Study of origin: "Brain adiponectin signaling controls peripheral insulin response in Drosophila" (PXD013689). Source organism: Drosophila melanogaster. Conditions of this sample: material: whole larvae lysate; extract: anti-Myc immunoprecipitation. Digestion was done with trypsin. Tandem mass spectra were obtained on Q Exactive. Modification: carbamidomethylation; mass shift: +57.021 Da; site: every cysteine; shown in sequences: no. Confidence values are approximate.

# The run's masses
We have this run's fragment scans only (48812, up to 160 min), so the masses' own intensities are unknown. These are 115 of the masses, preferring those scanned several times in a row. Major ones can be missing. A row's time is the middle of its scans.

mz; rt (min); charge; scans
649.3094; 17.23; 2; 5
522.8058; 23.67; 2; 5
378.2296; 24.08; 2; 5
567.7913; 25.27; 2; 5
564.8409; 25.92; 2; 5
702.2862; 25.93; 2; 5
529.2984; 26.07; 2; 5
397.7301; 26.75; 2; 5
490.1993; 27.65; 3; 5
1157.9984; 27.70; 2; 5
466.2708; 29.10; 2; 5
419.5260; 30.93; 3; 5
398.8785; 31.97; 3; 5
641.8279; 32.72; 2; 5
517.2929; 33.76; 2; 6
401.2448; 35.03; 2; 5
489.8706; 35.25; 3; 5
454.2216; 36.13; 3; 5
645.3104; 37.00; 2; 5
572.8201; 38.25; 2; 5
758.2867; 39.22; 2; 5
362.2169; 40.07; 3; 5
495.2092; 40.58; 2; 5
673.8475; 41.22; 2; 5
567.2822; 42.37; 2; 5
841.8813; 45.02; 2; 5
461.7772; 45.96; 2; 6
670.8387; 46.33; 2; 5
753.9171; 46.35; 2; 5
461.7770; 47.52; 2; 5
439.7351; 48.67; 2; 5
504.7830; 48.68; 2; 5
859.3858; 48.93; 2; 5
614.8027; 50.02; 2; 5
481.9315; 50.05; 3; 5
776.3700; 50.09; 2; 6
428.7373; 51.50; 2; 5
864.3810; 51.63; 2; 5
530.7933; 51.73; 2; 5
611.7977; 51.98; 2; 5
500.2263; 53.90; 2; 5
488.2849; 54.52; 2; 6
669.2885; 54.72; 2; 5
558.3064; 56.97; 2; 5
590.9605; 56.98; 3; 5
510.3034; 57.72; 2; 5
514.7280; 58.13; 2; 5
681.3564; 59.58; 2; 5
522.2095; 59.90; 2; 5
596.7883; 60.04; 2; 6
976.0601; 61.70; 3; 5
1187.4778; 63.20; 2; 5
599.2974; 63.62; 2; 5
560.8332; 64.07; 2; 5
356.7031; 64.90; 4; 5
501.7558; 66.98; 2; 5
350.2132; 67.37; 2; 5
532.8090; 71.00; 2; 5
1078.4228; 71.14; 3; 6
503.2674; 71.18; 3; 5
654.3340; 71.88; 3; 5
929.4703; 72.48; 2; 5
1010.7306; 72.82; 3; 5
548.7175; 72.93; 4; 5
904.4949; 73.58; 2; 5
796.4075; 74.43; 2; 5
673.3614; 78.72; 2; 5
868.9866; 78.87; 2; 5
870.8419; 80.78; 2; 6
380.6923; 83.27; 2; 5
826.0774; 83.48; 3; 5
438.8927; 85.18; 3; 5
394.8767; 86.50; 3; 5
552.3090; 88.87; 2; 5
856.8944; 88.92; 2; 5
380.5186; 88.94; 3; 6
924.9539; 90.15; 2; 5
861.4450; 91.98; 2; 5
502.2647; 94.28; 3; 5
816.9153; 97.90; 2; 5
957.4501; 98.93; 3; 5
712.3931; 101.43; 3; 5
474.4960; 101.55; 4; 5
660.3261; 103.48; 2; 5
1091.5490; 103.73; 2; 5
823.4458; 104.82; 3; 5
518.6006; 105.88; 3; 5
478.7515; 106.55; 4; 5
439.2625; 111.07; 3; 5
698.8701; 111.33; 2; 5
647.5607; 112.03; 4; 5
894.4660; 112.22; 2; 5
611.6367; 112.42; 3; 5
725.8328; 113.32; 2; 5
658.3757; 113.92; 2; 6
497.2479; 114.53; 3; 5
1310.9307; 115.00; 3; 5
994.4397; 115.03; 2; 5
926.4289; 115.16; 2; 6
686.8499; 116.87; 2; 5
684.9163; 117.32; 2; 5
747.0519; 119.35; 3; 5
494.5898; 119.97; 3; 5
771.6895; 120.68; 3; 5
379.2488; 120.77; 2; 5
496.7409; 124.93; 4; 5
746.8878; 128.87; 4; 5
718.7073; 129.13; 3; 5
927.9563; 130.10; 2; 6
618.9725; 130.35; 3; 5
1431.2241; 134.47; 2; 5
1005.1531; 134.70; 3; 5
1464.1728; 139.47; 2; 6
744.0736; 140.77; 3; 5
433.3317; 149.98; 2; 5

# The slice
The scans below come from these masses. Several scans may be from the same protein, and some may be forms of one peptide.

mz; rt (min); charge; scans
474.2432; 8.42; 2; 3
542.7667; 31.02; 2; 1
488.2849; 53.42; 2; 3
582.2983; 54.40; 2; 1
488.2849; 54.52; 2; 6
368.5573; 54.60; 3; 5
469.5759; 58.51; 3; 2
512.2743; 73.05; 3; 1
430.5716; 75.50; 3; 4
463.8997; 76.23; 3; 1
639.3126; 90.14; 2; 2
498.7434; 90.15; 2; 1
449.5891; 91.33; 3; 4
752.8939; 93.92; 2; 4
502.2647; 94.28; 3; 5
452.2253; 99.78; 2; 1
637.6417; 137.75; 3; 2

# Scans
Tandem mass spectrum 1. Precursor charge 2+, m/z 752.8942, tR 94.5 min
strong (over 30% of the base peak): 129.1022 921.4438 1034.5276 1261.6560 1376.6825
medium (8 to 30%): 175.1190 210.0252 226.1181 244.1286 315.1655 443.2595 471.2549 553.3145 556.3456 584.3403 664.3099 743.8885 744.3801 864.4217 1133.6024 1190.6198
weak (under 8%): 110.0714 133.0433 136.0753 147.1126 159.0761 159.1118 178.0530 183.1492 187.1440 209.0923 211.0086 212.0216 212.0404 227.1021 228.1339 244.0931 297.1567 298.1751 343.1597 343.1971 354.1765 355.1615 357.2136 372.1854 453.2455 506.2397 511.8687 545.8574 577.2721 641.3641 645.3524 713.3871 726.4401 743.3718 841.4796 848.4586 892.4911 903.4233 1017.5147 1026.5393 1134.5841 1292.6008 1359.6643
Call: KDAGVLGLSSAAMER
Posterior probability: 0.99
Protein: Troponin T, skeletal muscle (up, P19351)
Peak identities:
921.44,y9
1034.53,y10
1261.66,y13
1376.68,y14
471.25,b5
1190.62,y12
584.34,b6
864.42,y8
175.12,y1
244.13,b2
743.89,p-H2O^2
1133.60,y11
443.26,a5
226.12,b2-H2O
315.17,b3
556.35,a6
744.38,p-NH3^2
664.31,y6
343.16,internal DAGV
577.27,y5
244.09,internal DAG
641.36,b7
453.25,b5-H2O
228.13,internal AGV
841.48,b9
227.10,b2-NH3
506.24,y4
297.16,b3-H2O
355.16,b4-NH3
903.42,y9-H2O
372.19,b4
1017.51,y10-NH3
159.08,internal SA
354.18,b4-H2O
1359.66,y14-NH3

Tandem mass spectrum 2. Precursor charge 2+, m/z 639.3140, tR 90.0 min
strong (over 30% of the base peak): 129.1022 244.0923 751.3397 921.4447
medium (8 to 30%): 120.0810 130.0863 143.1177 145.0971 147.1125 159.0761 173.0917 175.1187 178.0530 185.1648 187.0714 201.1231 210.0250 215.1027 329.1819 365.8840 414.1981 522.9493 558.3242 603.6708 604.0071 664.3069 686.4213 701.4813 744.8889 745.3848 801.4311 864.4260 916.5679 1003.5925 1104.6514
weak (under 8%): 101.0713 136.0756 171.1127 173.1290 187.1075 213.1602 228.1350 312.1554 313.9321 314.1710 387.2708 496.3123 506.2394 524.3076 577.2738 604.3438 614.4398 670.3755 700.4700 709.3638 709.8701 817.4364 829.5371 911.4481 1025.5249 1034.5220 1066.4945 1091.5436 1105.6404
Call: DAGLGLSSAAMER
Posterior probability: 0.99
Protein: a variant or close relative of Troponin T, skeletal muscle (up, P19351)
Peak identities:
921.44,y9
751.34,y7
244.09,b3
664.31,y6
175.12,y1
864.43,y8
187.07,b2
143.12,internal GL-CO
414.20,b5
159.08,a2
201.12,internal LS
577.27,y5
1091.54,y11
506.24,y4
228.14,internal GLG
171.11,internal GL
1034.52,y10
173.13,internal LS-CO

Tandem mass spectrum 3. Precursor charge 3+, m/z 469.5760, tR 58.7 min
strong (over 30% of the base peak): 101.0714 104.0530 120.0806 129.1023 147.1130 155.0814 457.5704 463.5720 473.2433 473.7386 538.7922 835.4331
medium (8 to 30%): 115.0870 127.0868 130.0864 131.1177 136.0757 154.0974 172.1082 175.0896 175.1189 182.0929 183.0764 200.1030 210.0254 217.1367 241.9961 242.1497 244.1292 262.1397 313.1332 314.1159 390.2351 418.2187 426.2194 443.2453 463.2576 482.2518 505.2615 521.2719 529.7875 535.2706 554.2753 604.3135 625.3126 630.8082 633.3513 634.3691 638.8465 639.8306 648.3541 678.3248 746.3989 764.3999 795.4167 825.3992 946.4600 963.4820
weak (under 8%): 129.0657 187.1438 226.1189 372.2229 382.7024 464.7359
Call: QAMLQAMKDKDK
Posterior probability: 0.99
Protein: Troponin T, skeletal muscle (up, P19351)
Peak identities:
129.10,y1-H2O
104.05,imm(M)
463.57,p-H2O^3
538.79,y9^2
835.43,y7
147.11,y1
473.74,y8-NH3^2
101.07,a1
473.24,y8-H2O^2
633.35,y5
505.26,y4
130.09,y1-NH3
314.12,b3-NH3
604.31,y10^2
764.40,y6
625.31,b6-H2O
482.25,y8^2
182.09,b2-H2O
262.14,y2
242.15,internal LQ
390.24,y3
426.22,b4-H2O
554.28,b5-H2O
529.79,y9-H2O^2
418.22,y7^2
172.11,a2
244.13,y2-H2O
313.13,b3-H2O
630.81,b11^2
200.10,b2
183.08,b2-NH3
639.83,y11^2
946.46,y8-NH3
382.70,y6^2
372.22,y3-H2O

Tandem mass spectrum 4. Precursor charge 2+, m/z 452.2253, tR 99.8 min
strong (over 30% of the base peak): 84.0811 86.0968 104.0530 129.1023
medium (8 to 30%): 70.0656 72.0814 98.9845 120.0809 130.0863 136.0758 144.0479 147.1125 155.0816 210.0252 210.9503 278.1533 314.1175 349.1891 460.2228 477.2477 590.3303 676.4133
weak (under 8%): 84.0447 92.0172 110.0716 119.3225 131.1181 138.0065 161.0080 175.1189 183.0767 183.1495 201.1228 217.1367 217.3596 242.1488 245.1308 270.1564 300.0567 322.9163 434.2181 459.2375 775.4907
Call: [Gln->pyro-Glu]-QAMLQAMK
Posterior probability: 0.99
Protein: Troponin T, skeletal muscle (up, P19351)
Peak identities:
86.10,imm(L/I)
104.05,imm(M)
129.10,y1-H2O
84.08,imm(K-NH3)
147.11,y1
349.19,y3
477.25,y4
314.12,b3
130.09,y1-NH3
278.15,y2
590.33,y5
460.22,y4-NH3
155.08,a2
242.15,internal LQ
459.24,y4-H2O
217.14,internal ML-CO
183.08,b2
245.13,internal ML
84.04,a1

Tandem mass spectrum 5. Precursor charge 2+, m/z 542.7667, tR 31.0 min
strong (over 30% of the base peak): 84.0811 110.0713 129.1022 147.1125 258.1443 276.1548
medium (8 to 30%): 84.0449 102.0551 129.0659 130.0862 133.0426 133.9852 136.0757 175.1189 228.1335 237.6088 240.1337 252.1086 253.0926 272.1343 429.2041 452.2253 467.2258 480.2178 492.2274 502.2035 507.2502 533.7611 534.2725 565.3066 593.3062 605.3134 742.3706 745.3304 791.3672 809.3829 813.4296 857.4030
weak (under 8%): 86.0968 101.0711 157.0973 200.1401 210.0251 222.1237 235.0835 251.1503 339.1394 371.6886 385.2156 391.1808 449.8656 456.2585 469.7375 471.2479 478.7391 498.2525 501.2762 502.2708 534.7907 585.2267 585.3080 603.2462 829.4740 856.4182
Call: LDHLNSEEK
Posterior probability: 0.60
Alternatives: other (confidence 0.40)
Protein: RNA-directed DNA polymerase (pol, Q8IT56), if the peptide is right
Peak identities:
129.10,y1-H2O
147.11,y1
84.08,imm(K-NH3)
276.15,y2
258.14,y2-H2O
110.07,imm(H)
480.22,internal DHLN
130.09,y1-NH3
593.31,b5
809.38,b7
492.23,y4
240.13,b4^2
102.06,imm(E)
533.76,p-H2O^2
237.61,y4-H2O^2
452.23,internal HLNS
791.37,b7-H2O
565.31,a5
84.04,imm(E-H2O)
86.10,imm(L/I)
856.42,y7

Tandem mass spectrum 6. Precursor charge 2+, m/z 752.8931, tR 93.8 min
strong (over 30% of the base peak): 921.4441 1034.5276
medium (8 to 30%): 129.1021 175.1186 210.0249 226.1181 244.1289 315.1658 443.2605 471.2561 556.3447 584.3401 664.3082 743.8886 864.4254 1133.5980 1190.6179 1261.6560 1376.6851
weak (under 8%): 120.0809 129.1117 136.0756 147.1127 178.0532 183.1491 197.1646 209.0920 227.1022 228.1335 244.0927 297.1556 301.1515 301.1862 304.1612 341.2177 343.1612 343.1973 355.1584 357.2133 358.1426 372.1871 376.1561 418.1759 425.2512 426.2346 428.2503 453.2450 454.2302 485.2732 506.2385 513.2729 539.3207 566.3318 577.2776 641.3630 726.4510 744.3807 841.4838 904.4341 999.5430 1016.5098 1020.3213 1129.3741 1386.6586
The same precursor as scan 1. Recurring here: scan 1's y6, y8, y9, y10, y11, y12, y13 and y14.
Call: KDAGVLGLSSAAMER
Posterior probability: 0.99
Protein: Troponin T, skeletal muscle (up, P19351)
Peak identities:
1034.53,y10
921.44,y9
1376.69,y14
1261.66,y13
471.26,b5
1190.62,y12
584.34,b6
244.13,b2
864.43,y8
315.17,b3
443.26,a5
175.12,y1
1133.60,y11
556.34,a6
664.31,y6
226.12,b2-H2O
743.89,p-H2O^2
744.38,p-NH3^2
343.16,internal DAGV
372.19,b4
244.09,internal DAG
641.36,b7
453.25,b5-H2O
228.13,internal AGV
506.24,y4
577.28,y5
227.10,b2-NH3
566.33,b6-H2O
297.16,b3-H2O
841.48,b9
1016.51,y10-H2O
304.16,y2
999.54,b11
355.16,b4-NH3
341.22,internal AGVL
418.18,y3-NH3
454.23,b5-NH3
129.11,imm(R)

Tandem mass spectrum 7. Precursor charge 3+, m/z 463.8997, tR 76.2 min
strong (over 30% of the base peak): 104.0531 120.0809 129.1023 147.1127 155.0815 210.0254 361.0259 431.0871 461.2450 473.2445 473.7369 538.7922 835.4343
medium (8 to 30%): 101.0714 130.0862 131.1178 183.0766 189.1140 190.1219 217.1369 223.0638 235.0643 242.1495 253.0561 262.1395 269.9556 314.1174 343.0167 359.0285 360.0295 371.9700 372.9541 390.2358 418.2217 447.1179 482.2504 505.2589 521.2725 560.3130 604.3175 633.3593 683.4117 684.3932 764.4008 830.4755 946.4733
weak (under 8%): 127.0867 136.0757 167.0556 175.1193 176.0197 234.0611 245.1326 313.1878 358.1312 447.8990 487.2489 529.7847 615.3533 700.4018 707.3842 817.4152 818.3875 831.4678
Relative to scan 3, this peptide measures about 17.03 Da lighter. The peaks in common include scan 3's y4, y5, y6, y7, y7^2, y8^2, y9^2 and y10^2. Moved by the same mass: that scan's b2 to 183.08.
Call: [Gln->pyro-Glu]-QAMLQAMKDKDK
Posterior probability: 0.99
Protein: Troponin T, skeletal muscle (up, P19351)
Peak identities:
104.05,imm(M)
129.10,y1-H2O
538.79,y9^2
473.74,y8-NH3^2
155.08,a2
147.11,y1
473.24,y8-H2O^2
835.43,y7
217.14,internal ML-CO
482.25,y8^2
130.09,y1-NH3
418.22,y7^2
314.12,b3
183.08,b2
242.15,internal LQ
764.40,y6
505.26,y4
604.32,y10^2
633.36,y5
262.14,y2
390.24,y3
101.07,imm(Q)
946.47,y8-NH3
245.13,internal ML
529.78,y9-H2O^2
615.35,y5-H2O
313.19,internal LQA
487.25,y4-H2O

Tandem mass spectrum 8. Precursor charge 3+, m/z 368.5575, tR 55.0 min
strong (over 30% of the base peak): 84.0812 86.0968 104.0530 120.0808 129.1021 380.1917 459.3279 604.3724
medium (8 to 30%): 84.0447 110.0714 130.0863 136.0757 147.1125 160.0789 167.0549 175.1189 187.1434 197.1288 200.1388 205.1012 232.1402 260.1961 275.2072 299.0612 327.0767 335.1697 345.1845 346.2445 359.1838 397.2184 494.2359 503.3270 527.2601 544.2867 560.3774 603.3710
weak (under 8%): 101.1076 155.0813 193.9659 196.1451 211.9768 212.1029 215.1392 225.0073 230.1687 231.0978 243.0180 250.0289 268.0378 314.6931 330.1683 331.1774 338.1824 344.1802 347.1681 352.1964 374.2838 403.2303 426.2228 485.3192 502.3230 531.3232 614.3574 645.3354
Call: KGPNFTIAKK
Posterior probability: 0.99
Protein: Troponin T, skeletal muscle (up, P19351)
Peak identities:
120.08,imm(F)
129.10,y1-H2O
84.08,imm(K-NH3)
86.10,imm(L/I)
459.33,y4
380.19,b4-NH3
147.11,y1
346.24,y3
560.38,y5
130.09,y1-NH3
544.29,b5
275.21,y2
397.22,b4
527.26,b5-NH3
645.34,b6
101.11,a1
230.17,y4^2

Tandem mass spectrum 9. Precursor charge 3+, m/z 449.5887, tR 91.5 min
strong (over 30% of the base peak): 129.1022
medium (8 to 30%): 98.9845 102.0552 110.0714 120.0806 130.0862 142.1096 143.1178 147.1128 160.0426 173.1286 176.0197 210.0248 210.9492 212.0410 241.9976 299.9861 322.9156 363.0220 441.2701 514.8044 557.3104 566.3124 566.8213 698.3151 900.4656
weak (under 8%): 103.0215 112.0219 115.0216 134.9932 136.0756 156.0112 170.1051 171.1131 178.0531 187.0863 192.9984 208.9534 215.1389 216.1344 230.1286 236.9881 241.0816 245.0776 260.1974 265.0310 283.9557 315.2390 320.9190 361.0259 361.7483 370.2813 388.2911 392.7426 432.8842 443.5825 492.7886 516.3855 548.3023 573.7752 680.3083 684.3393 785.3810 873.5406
Call: SKEEDELKKLK
Posterior probability: 0.90
Protein: Troponin T, skeletal muscle (up, P19351)
Peak identities:
129.10,y1-H2O
557.31,y9-H2O^2
566.31,y9^2
147.11,y1
102.06,imm(E)
130.09,y1-NH3
388.29,y3
260.20,y2
216.13,b2
516.39,y4
315.24,y5^2
370.28,y3-H2O
443.58,p-H2O^3
873.54,y7
492.79,y8-H2O^2

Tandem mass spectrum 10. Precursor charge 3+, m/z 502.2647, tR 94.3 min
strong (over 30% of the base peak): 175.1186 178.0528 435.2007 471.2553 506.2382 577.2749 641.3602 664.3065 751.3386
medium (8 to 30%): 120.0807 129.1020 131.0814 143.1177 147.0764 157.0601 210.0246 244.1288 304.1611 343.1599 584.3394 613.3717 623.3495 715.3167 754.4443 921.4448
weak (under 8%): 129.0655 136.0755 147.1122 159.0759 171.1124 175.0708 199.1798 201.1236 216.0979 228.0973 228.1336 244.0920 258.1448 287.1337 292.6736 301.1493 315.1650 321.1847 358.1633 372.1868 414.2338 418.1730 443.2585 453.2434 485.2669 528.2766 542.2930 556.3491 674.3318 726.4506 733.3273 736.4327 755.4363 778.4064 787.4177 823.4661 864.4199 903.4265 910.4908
Same neutral mass as scan 6, in a different charge state. The peaks in common include that scan's b7, y1, y2, y4, y5, y6, y8 and y9.
Call: KDAGVLGLSSAAMER
Posterior probability: 0.99
Protein: Troponin T, skeletal muscle (up, P19351)
Peak identities:
641.36,b7
751.34,y7
506.24,y4
664.31,y6
577.27,y5
471.26,b5
435.20,y3
175.12,y1
754.44,b8
584.34,b6
921.44,y9
143.12,internal LG-CO
304.16,y2
131.08,internal SA-CO
244.13,b2
623.35,b7-H2O
147.08,internal SS-CO
157.06,internal SS-H2O
343.16,internal DAGV
726.45,a8
910.49,b10-H2O
175.07,internal SS
315.17,b3
171.11,internal LG
733.33,y7-H2O
443.26,a5
159.08,internal SA
321.18,b7^2
287.13,y2-NH3
823.47,b9-H2O
903.43,y9-H2O
201.12,internal LS
418.17,y3-NH3
129.07,internal AG
864.42,y8
244.09,internal DAG
292.67,b6^2
258.14,internal GLS
228.13,internal AGV
736.43,b8-H2O
372.19,b4
453.24,b5-H2O

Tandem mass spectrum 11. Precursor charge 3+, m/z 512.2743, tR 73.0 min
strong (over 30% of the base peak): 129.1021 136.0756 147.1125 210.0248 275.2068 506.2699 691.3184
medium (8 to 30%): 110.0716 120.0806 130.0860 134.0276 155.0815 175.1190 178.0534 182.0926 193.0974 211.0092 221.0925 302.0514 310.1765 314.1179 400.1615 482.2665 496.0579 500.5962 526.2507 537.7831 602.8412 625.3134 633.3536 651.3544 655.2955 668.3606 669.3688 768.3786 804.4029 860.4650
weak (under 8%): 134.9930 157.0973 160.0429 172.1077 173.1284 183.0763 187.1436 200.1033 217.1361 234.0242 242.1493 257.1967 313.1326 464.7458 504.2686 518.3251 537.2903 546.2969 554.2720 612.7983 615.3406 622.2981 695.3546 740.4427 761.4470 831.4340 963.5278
Relative to scan 3, the neutral mass is about 128.09 Da heavier. The peaks in common include scan 3's b2 and y1. Moved by the same mass, divided by the ion's charge: scan 3's y3 to 518.33 (y4 here), y4 to 633.35 (y5 here), y5 to 761.45 (y6 here), y7 to 963.53 (y8 here), y7^2 to 482.27 (y8^2 here).
Call: QAMLQAMKDKDKK
Posterior probability: 0.99
Protein: Troponin T, skeletal muscle (up, P19351)
Peak identities:
129.10,y1-H2O
506.27,p-H2O^3
147.11,y1
275.21,y2
602.84,y10^2
130.09,y1-NH3
633.35,y5
625.31,b6-H2O
182.09,b2-H2O
537.78,y9-NH3^2
482.27,y8^2
668.36,y11^2
314.12,b3-NH3
622.30,b11-NH3^2
695.35,y12-NH3^2
172.11,a2
313.13,b3-H2O
761.45,y6
518.33,y4
257.20,y2-H2O
615.34,y5-H2O
200.10,b2
183.08,b2-NH3
546.30,y9^2
537.29,y9-H2O^2
963.53,y8
554.27,b5-H2O

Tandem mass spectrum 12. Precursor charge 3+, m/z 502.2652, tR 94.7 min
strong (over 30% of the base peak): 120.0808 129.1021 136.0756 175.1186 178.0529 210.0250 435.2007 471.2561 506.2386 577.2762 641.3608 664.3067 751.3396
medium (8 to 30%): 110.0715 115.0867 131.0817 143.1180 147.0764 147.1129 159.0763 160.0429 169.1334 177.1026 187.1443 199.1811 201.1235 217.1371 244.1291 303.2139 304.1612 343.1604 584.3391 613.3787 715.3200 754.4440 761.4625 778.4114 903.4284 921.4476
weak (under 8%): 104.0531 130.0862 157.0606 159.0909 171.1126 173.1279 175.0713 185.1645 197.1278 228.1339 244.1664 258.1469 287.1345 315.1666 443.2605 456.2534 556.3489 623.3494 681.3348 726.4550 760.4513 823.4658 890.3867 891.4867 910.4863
The same neutral mass as scan 1, in a different charge state and at about the same time. The peaks in common include that scan's b5, b6, b7, y1, y4, y5, y6 and y9.
Call: KDAGVLGLSSAAMER
Posterior probability: 0.99
Protein: Troponin T, skeletal muscle (up, P19351)
Peak identities:
641.36,b7
751.34,y7
506.24,y4
577.28,y5
664.31,y6
471.26,b5
435.20,y3
175.12,y1
754.44,b8
584.34,b6
143.12,internal LG-CO
304.16,y2
921.45,y9
201.12,internal LS
244.13,b2
903.43,y9-H2O
131.08,internal SA-CO
159.08,internal SA
147.08,internal SS-CO
343.16,internal DAGV
104.05,imm(M)
258.15,internal GLS
823.47,b9-H2O
228.13,internal AGV
623.35,b7-H2O
175.07,internal SS
556.35,a6
315.17,b3
726.46,a8
287.13,y2-NH3
171.11,internal LG
173.13,internal LS-CO
157.06,internal SS-H2O
443.26,a5

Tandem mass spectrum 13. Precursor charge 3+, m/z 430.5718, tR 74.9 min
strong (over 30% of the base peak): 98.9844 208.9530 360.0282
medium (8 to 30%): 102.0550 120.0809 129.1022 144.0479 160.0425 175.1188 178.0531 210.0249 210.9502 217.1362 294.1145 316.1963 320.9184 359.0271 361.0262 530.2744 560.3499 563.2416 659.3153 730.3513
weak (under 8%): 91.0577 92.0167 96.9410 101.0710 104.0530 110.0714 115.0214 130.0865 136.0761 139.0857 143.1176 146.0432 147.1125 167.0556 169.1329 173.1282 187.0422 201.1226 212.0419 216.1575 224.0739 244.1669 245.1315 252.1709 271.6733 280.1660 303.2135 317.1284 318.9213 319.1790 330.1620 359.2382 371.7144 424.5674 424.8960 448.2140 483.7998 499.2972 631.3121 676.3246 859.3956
Call: MRLEEAEKKR
Posterior probability: 0.99
Protein: Troponin T, skeletal muscle (up, P19351)
Peak identities:
175.12,y1
659.32,b5
102.06,imm(E)
560.35,y4
316.20,y5^2
530.27,b4
730.35,b6
424.90,p-NH3^3
859.40,b7
216.16,y3^2
303.21,y2
424.57,p-H2O^3
104.05,imm(M)
271.67,y4-H2O^2
330.16,b5^2
371.71,y6-H2O^2
201.12,b3^2

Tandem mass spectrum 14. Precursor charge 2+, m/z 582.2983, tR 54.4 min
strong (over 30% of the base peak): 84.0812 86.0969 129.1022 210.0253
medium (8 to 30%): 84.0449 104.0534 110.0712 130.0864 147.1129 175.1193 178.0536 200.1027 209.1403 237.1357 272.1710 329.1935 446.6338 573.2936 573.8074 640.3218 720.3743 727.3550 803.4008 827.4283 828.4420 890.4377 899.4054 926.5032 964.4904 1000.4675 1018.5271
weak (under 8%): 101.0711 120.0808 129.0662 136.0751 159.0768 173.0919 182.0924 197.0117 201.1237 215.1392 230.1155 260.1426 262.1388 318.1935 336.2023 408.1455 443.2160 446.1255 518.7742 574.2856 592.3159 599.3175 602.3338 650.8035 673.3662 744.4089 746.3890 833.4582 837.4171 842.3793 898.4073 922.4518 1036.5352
Against scan 3, the neutral mass is about 243.12 Da lighter. Shared peaks include scan 3's b2, y1 and y2. Shifted by that mass: that scan's y7 to 592.32 (y5 here).
Call: QAMLQAMKDK
Posterior probability: 0.99
Protein: Troponin T, skeletal muscle (up, P19351)
Peak identities:
129.10,y1-H2O
84.08,imm(K-NH3)
86.10,imm(L/I)
573.29,p-H2O^2
147.11,y1
104.05,imm(M)
130.09,y1-NH3
964.49,y8
84.04,imm(Q-NH3)
1000.47,b9-NH3
720.37,y6
200.10,b2
101.07,a1
592.32,y5
182.09,b2-H2O
833.46,y7
262.14,y2
443.22,b8-NH3^2

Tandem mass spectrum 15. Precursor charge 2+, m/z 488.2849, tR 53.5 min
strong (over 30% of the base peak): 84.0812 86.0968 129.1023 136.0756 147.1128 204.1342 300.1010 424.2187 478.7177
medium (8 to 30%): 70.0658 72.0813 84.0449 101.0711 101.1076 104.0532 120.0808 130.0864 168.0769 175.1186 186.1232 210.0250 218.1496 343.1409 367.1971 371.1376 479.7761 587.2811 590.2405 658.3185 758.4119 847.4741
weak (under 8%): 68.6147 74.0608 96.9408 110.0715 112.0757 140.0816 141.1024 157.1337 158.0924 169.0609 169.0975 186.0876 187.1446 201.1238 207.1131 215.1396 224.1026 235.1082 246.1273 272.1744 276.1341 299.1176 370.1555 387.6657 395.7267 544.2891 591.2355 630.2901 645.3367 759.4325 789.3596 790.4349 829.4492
Compared with scan 8, this peptide measures about 128.10 Da lighter. Shared peaks include that scan's b5, b6 and y1. Shifted by that mass: that scan's y3 to 218.15 (y2 here).
Call: KGPNFTIAK
Posterior probability: 0.99
Protein: Troponin T, skeletal muscle (up, P19351)
Peak identities:
129.10,y1-H2O
84.08,imm(K-NH3)
147.11,y1
86.10,imm(L/I)
130.09,y1-NH3
218.15,y2
847.47,y8
70.07,imm(P)
120.08,imm(F)
186.12,b2
479.78,p-NH3^2
101.11,a1
758.41,b7
395.73,y7^2
790.43,y7
645.34,b6
829.45,b8
74.06,imm(T)
169.10,b2-NH3
201.12,y2-NH3
544.29,b5
Further peaks fit a co-eluting peptide: QGMAYGYGK/2 at m/z 487.72, with b2 186.09, y2 204.13, y3 367.20, y4 424.22, y5 587.28, y6 658.32, y7 789.36

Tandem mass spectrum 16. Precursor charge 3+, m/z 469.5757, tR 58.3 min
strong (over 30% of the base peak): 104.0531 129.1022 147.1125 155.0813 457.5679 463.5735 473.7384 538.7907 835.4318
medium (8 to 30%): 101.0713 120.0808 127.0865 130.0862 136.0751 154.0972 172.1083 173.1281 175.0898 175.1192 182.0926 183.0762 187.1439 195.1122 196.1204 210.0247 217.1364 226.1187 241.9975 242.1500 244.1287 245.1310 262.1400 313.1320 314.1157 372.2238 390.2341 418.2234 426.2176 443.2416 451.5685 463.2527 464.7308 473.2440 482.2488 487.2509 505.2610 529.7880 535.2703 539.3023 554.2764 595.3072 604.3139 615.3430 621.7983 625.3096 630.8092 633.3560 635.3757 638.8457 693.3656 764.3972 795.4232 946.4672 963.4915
Same precursor as scan 3 and at about the same time. Recurring here: that scan's y4, y5, y6, y7, y7^2, y8^2, y9^2 and y10^2.
Call: QAMLQAMKDKDK
Posterior probability: 0.99
Protein: Troponin T, skeletal muscle (up, P19351)
Peak identities:
129.10,y1-H2O
463.57,p-H2O^3
104.05,imm(M)
835.43,y7
473.74,y8-NH3^2
538.79,y9^2
147.11,y1
130.09,y1-NH3
101.07,a1
604.31,y10^2
633.36,y5
217.14,internal ML-CO
505.26,y4
473.24,y8-H2O^2
426.22,b4-H2O
764.40,y6
625.31,b6-H2O
182.09,b2-H2O
482.25,y8^2
554.28,b5-H2O
262.14,y2
418.22,y7^2
314.12,b3-NH3
390.23,y3
242.15,internal LQ
946.47,y8-NH3
313.13,b3-H2O
372.22,y3-H2O
963.49,y8
630.81,b11^2
172.11,a2
183.08,b2-NH3
487.25,y4-H2O
245.13,internal ML
615.34,y5-H2O
621.80,b11-H2O^2
244.13,y2-H2O
529.79,y9-H2O^2
595.31,y10-H2O^2

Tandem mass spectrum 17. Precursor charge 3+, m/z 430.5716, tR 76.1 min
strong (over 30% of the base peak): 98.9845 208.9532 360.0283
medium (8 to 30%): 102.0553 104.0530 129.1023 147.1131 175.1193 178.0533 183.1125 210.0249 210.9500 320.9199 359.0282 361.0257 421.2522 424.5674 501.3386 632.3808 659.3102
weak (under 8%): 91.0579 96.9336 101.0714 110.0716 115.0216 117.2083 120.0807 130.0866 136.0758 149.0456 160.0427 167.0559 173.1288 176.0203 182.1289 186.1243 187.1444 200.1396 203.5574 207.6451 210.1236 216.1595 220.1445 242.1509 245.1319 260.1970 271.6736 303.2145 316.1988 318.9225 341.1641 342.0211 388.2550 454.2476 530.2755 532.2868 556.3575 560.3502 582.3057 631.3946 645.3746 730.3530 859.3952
Same precursor as scan 13. Recurring here: scan 13's b5, b6, b7, y1, y2, y3^2, y4 and y5^2.
Call: MRLEEAEKKR
Posterior probability: 0.99
Protein: Troponin T, skeletal muscle (up, P19351)
Peak identities:
175.12,y1
102.06,imm(E)
659.31,b5
104.05,imm(M)
424.57,p-H2O^3
530.28,b4
560.35,y4
316.20,y5^2
303.21,y2
730.35,b6
271.67,y4-H2O^2
859.40,b7
207.65,y3-NH3^2
216.16,y3^2
631.39,y5

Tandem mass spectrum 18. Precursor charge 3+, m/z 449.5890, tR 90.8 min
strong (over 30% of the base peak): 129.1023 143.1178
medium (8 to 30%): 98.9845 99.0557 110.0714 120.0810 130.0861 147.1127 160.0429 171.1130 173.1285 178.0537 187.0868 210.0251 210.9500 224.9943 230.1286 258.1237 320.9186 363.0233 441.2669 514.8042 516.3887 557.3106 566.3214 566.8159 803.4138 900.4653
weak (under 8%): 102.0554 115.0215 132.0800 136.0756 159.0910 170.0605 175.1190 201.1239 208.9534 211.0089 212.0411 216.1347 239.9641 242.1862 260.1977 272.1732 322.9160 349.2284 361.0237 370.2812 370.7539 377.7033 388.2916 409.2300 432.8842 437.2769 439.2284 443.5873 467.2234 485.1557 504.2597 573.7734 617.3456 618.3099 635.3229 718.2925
The same precursor as scan 9. Recurring here: that scan's b2, y1, y2, y3, y4 and y9^2.
Call: SKEEDELKKLK
Posterior probability: 0.90
Protein: Troponin T, skeletal muscle (up, P19351)
Peak identities:
129.10,y1-H2O
557.31,y9-H2O^2
566.32,y9^2
147.11,y1
516.39,y4
130.09,y1-NH3
388.29,y3
443.59,p-H2O^3
370.28,y3-H2O
437.28,y7^2
216.13,b2
260.20,y2
102.06,imm(E)
370.75,y6-H2O^2
718.29,b6
242.19,y2-H2O

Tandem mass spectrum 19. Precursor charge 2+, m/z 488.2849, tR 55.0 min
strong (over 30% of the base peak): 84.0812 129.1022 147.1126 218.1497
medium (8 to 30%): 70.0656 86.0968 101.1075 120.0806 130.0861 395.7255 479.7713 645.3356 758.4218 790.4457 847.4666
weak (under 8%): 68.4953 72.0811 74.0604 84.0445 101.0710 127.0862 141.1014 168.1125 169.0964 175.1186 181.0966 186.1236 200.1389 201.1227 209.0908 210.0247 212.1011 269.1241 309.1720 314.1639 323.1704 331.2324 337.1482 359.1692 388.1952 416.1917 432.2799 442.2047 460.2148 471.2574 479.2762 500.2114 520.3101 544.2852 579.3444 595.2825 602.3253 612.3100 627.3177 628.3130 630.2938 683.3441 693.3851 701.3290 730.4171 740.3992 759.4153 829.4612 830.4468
The same precursor as scan 15, but 2 min later. Shared peaks include that scan's b6, b7, b8, y1, y2, y7, y7^2 and y8.
Call: KGPNFTIAK
Posterior probability: 0.99
Protein: Troponin T, skeletal muscle (up, P19351)
Peak identities:
84.08,imm(K-NH3)
129.10,y1-H2O
147.11,y1
218.15,y2
130.09,y1-NH3
847.47,y8
86.10,imm(L/I)
479.77,p-NH3^2
790.45,y7
758.42,b7
395.73,y7^2
70.07,imm(P)
645.34,b6
120.08,imm(F)
101.11,a1
200.14,y2-H2O
829.46,b8
544.29,b5
432.28,y4
186.12,b2
331.23,y3
314.16,b6-H2O^2
201.12,y2-NH3
212.10,internal PN
74.06,imm(T)
416.19,internal GPNF
169.10,b2-NH3
323.17,b6^2
693.39,y6
627.32,b6-H2O
579.34,y5
479.28,p-H2O^2
740.40,b7-H2O
460.21,internal PNFT
628.31,b6-NH3
168.11,b2-H2O
359.17,internal PNF
269.12,internal GPN
830.45,y8-NH3

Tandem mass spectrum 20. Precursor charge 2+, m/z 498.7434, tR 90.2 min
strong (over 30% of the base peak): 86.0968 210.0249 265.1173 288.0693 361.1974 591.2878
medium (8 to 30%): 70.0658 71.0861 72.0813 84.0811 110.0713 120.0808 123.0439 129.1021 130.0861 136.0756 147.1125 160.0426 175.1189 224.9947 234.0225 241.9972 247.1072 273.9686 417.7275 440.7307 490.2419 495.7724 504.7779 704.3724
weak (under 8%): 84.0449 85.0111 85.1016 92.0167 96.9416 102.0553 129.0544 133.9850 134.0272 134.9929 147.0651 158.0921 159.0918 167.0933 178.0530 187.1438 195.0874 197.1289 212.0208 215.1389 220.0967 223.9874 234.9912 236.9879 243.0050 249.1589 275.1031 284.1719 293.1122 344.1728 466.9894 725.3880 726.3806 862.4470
Call: EYITEWR
Posterior probability: 0.99
Protein: Troponin T, skeletal muscle (up, P19351)
Peak identities:
86.10,imm(L/I)
591.29,y4
361.20,y2
265.12,a2
704.37,y5
136.08,imm(Y)
490.24,y3
175.12,y1
102.06,a1
84.04,imm(E-H2O)
293.11,b2
344.17,y2-NH3
215.14,internal IT
275.10,b2-H2O
158.09,y1-NH3
197.13,internal IT-H2O
187.14,internal IT-CO
159.09,imm(W)

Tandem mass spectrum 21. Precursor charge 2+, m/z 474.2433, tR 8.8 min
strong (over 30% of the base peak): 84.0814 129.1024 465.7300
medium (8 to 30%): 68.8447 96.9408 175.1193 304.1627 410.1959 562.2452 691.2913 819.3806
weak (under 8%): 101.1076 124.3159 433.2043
Call: KKEEEER
Posterior probability: 0.99
Protein: Troponin T, skeletal muscle (up, P19351)
Peak identities:
84.08,imm(K-NH3)
465.73,p-NH3^2
691.29,y5
819.38,y6
304.16,y2
410.20,y6^2
175.12,y1
562.25,y4
433.20,y3
101.11,a1

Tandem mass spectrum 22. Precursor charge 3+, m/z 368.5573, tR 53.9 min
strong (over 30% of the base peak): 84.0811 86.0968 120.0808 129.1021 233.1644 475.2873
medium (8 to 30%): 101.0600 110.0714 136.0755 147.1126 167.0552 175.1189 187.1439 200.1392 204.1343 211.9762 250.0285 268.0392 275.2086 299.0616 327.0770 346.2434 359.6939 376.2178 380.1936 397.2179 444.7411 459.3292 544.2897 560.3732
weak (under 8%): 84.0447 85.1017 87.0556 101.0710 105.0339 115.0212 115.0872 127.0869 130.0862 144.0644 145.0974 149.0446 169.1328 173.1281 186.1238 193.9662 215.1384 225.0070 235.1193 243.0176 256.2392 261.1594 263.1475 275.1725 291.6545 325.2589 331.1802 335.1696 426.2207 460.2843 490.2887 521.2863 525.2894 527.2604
Same precursor as scan 8. Recurring here: that scan's b4, b5, y1, y2, y3, y4 and y5.
Call: KGPNFTIAKK
Posterior probability: 0.99
Protein: Troponin T, skeletal muscle (up, P19351)
Peak identities:
86.10,imm(L/I)
120.08,imm(F)
129.10,y1-H2O
84.08,imm(K-NH3)
346.24,y3
459.33,y4
380.19,b4-NH3
147.11,y1
560.37,y5
275.21,y2
544.29,b5
397.22,b4
130.09,y1-NH3
527.26,b5-NH3
186.12,b2
87.06,imm(N)

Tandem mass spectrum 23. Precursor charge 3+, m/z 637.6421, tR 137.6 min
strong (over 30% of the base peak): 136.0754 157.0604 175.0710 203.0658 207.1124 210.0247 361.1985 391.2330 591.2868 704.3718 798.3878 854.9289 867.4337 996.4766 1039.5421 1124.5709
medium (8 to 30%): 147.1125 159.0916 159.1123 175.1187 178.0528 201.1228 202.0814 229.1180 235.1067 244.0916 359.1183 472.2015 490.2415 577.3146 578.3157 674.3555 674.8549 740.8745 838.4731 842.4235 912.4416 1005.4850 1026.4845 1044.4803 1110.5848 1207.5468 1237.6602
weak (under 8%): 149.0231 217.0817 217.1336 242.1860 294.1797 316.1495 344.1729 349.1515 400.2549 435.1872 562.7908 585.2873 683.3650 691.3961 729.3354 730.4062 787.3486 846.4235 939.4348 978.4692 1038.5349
Against scan 20, the neutral mass is about 914.43 Da heavier. The peaks in common include scan 20's y1, y2, y3, y4 and y5. Moved by the same mass: scan 20's b2 to 1207.55 (b10 here).
Call: SDLDDQLKEYITEWR
Posterior probability: 0.99
Protein: Troponin T, skeletal muscle (up, P19351)
Peak identities:
591.29,y4
136.08,imm(Y)
996.48,y7
361.20,y2
704.37,y5
867.43,y6
1124.57,y8
203.07,b2
854.93,y13^2
798.39,y12^2
175.07,a2
359.12,internal DDQ
490.24,y3
740.87,y11^2
1044.48,b9
175.12,y1
472.20,internal LDDQ
201.12,internal DL-CO
159.09,imm(W)
1237.66,y9
912.44,y14^2
244.09,internal DQ
229.12,internal DL
674.85,y10-H2O^2+i
1207.55,b10
674.36,y10-H2O^2
344.17,y2-NH3
683.37,y10^2
562.79,y8^2
787.35,b7
242.19,internal LK
316.15,b3
978.47,y7-H2O
846.42,y13-NH3^2

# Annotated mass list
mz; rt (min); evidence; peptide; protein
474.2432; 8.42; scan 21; KKEEEER; up
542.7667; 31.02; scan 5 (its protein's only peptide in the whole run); LDHLNSEEK (uncertain); pol, if the peptide is right (rests on one peptide)
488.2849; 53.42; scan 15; KGPNFTIAK; up
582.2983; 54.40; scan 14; QAMLQAMKDK; up
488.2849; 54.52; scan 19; KGPNFTIAK; up
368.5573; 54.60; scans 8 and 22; KGPNFTIAKK; up
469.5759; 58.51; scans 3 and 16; QAMLQAMKDKDK; up
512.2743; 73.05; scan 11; QAMLQAMKDKDKK; up
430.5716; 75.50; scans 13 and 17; MRLEEAEKKR; up
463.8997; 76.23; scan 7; [Gln->pyro-Glu]-QAMLQAMKDKDK; up
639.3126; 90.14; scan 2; DAGLGLSSAAMER; a variant or close relative of up
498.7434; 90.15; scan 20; EYITEWR; up
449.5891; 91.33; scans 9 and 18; SKEEDELKKLK; up
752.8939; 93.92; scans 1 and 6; KDAGVLGLSSAAMER; up
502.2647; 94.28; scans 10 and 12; KDAGVLGLSSAAMER; up
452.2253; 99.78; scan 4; [Gln->pyro-Glu]-QAMLQAMK; up
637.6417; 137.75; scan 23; SDLDDQLKEYITEWR; up

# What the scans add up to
- Scans 1, 2, 3, 4, 6, 7, 8, 9, 10, 11, 12, 13, 14, 15, 16, 17, 18, 19, 20, 21, 22 and 23: 13 peptides of Troponin T, skeletal muscle (up, P19351) or of its close relatives.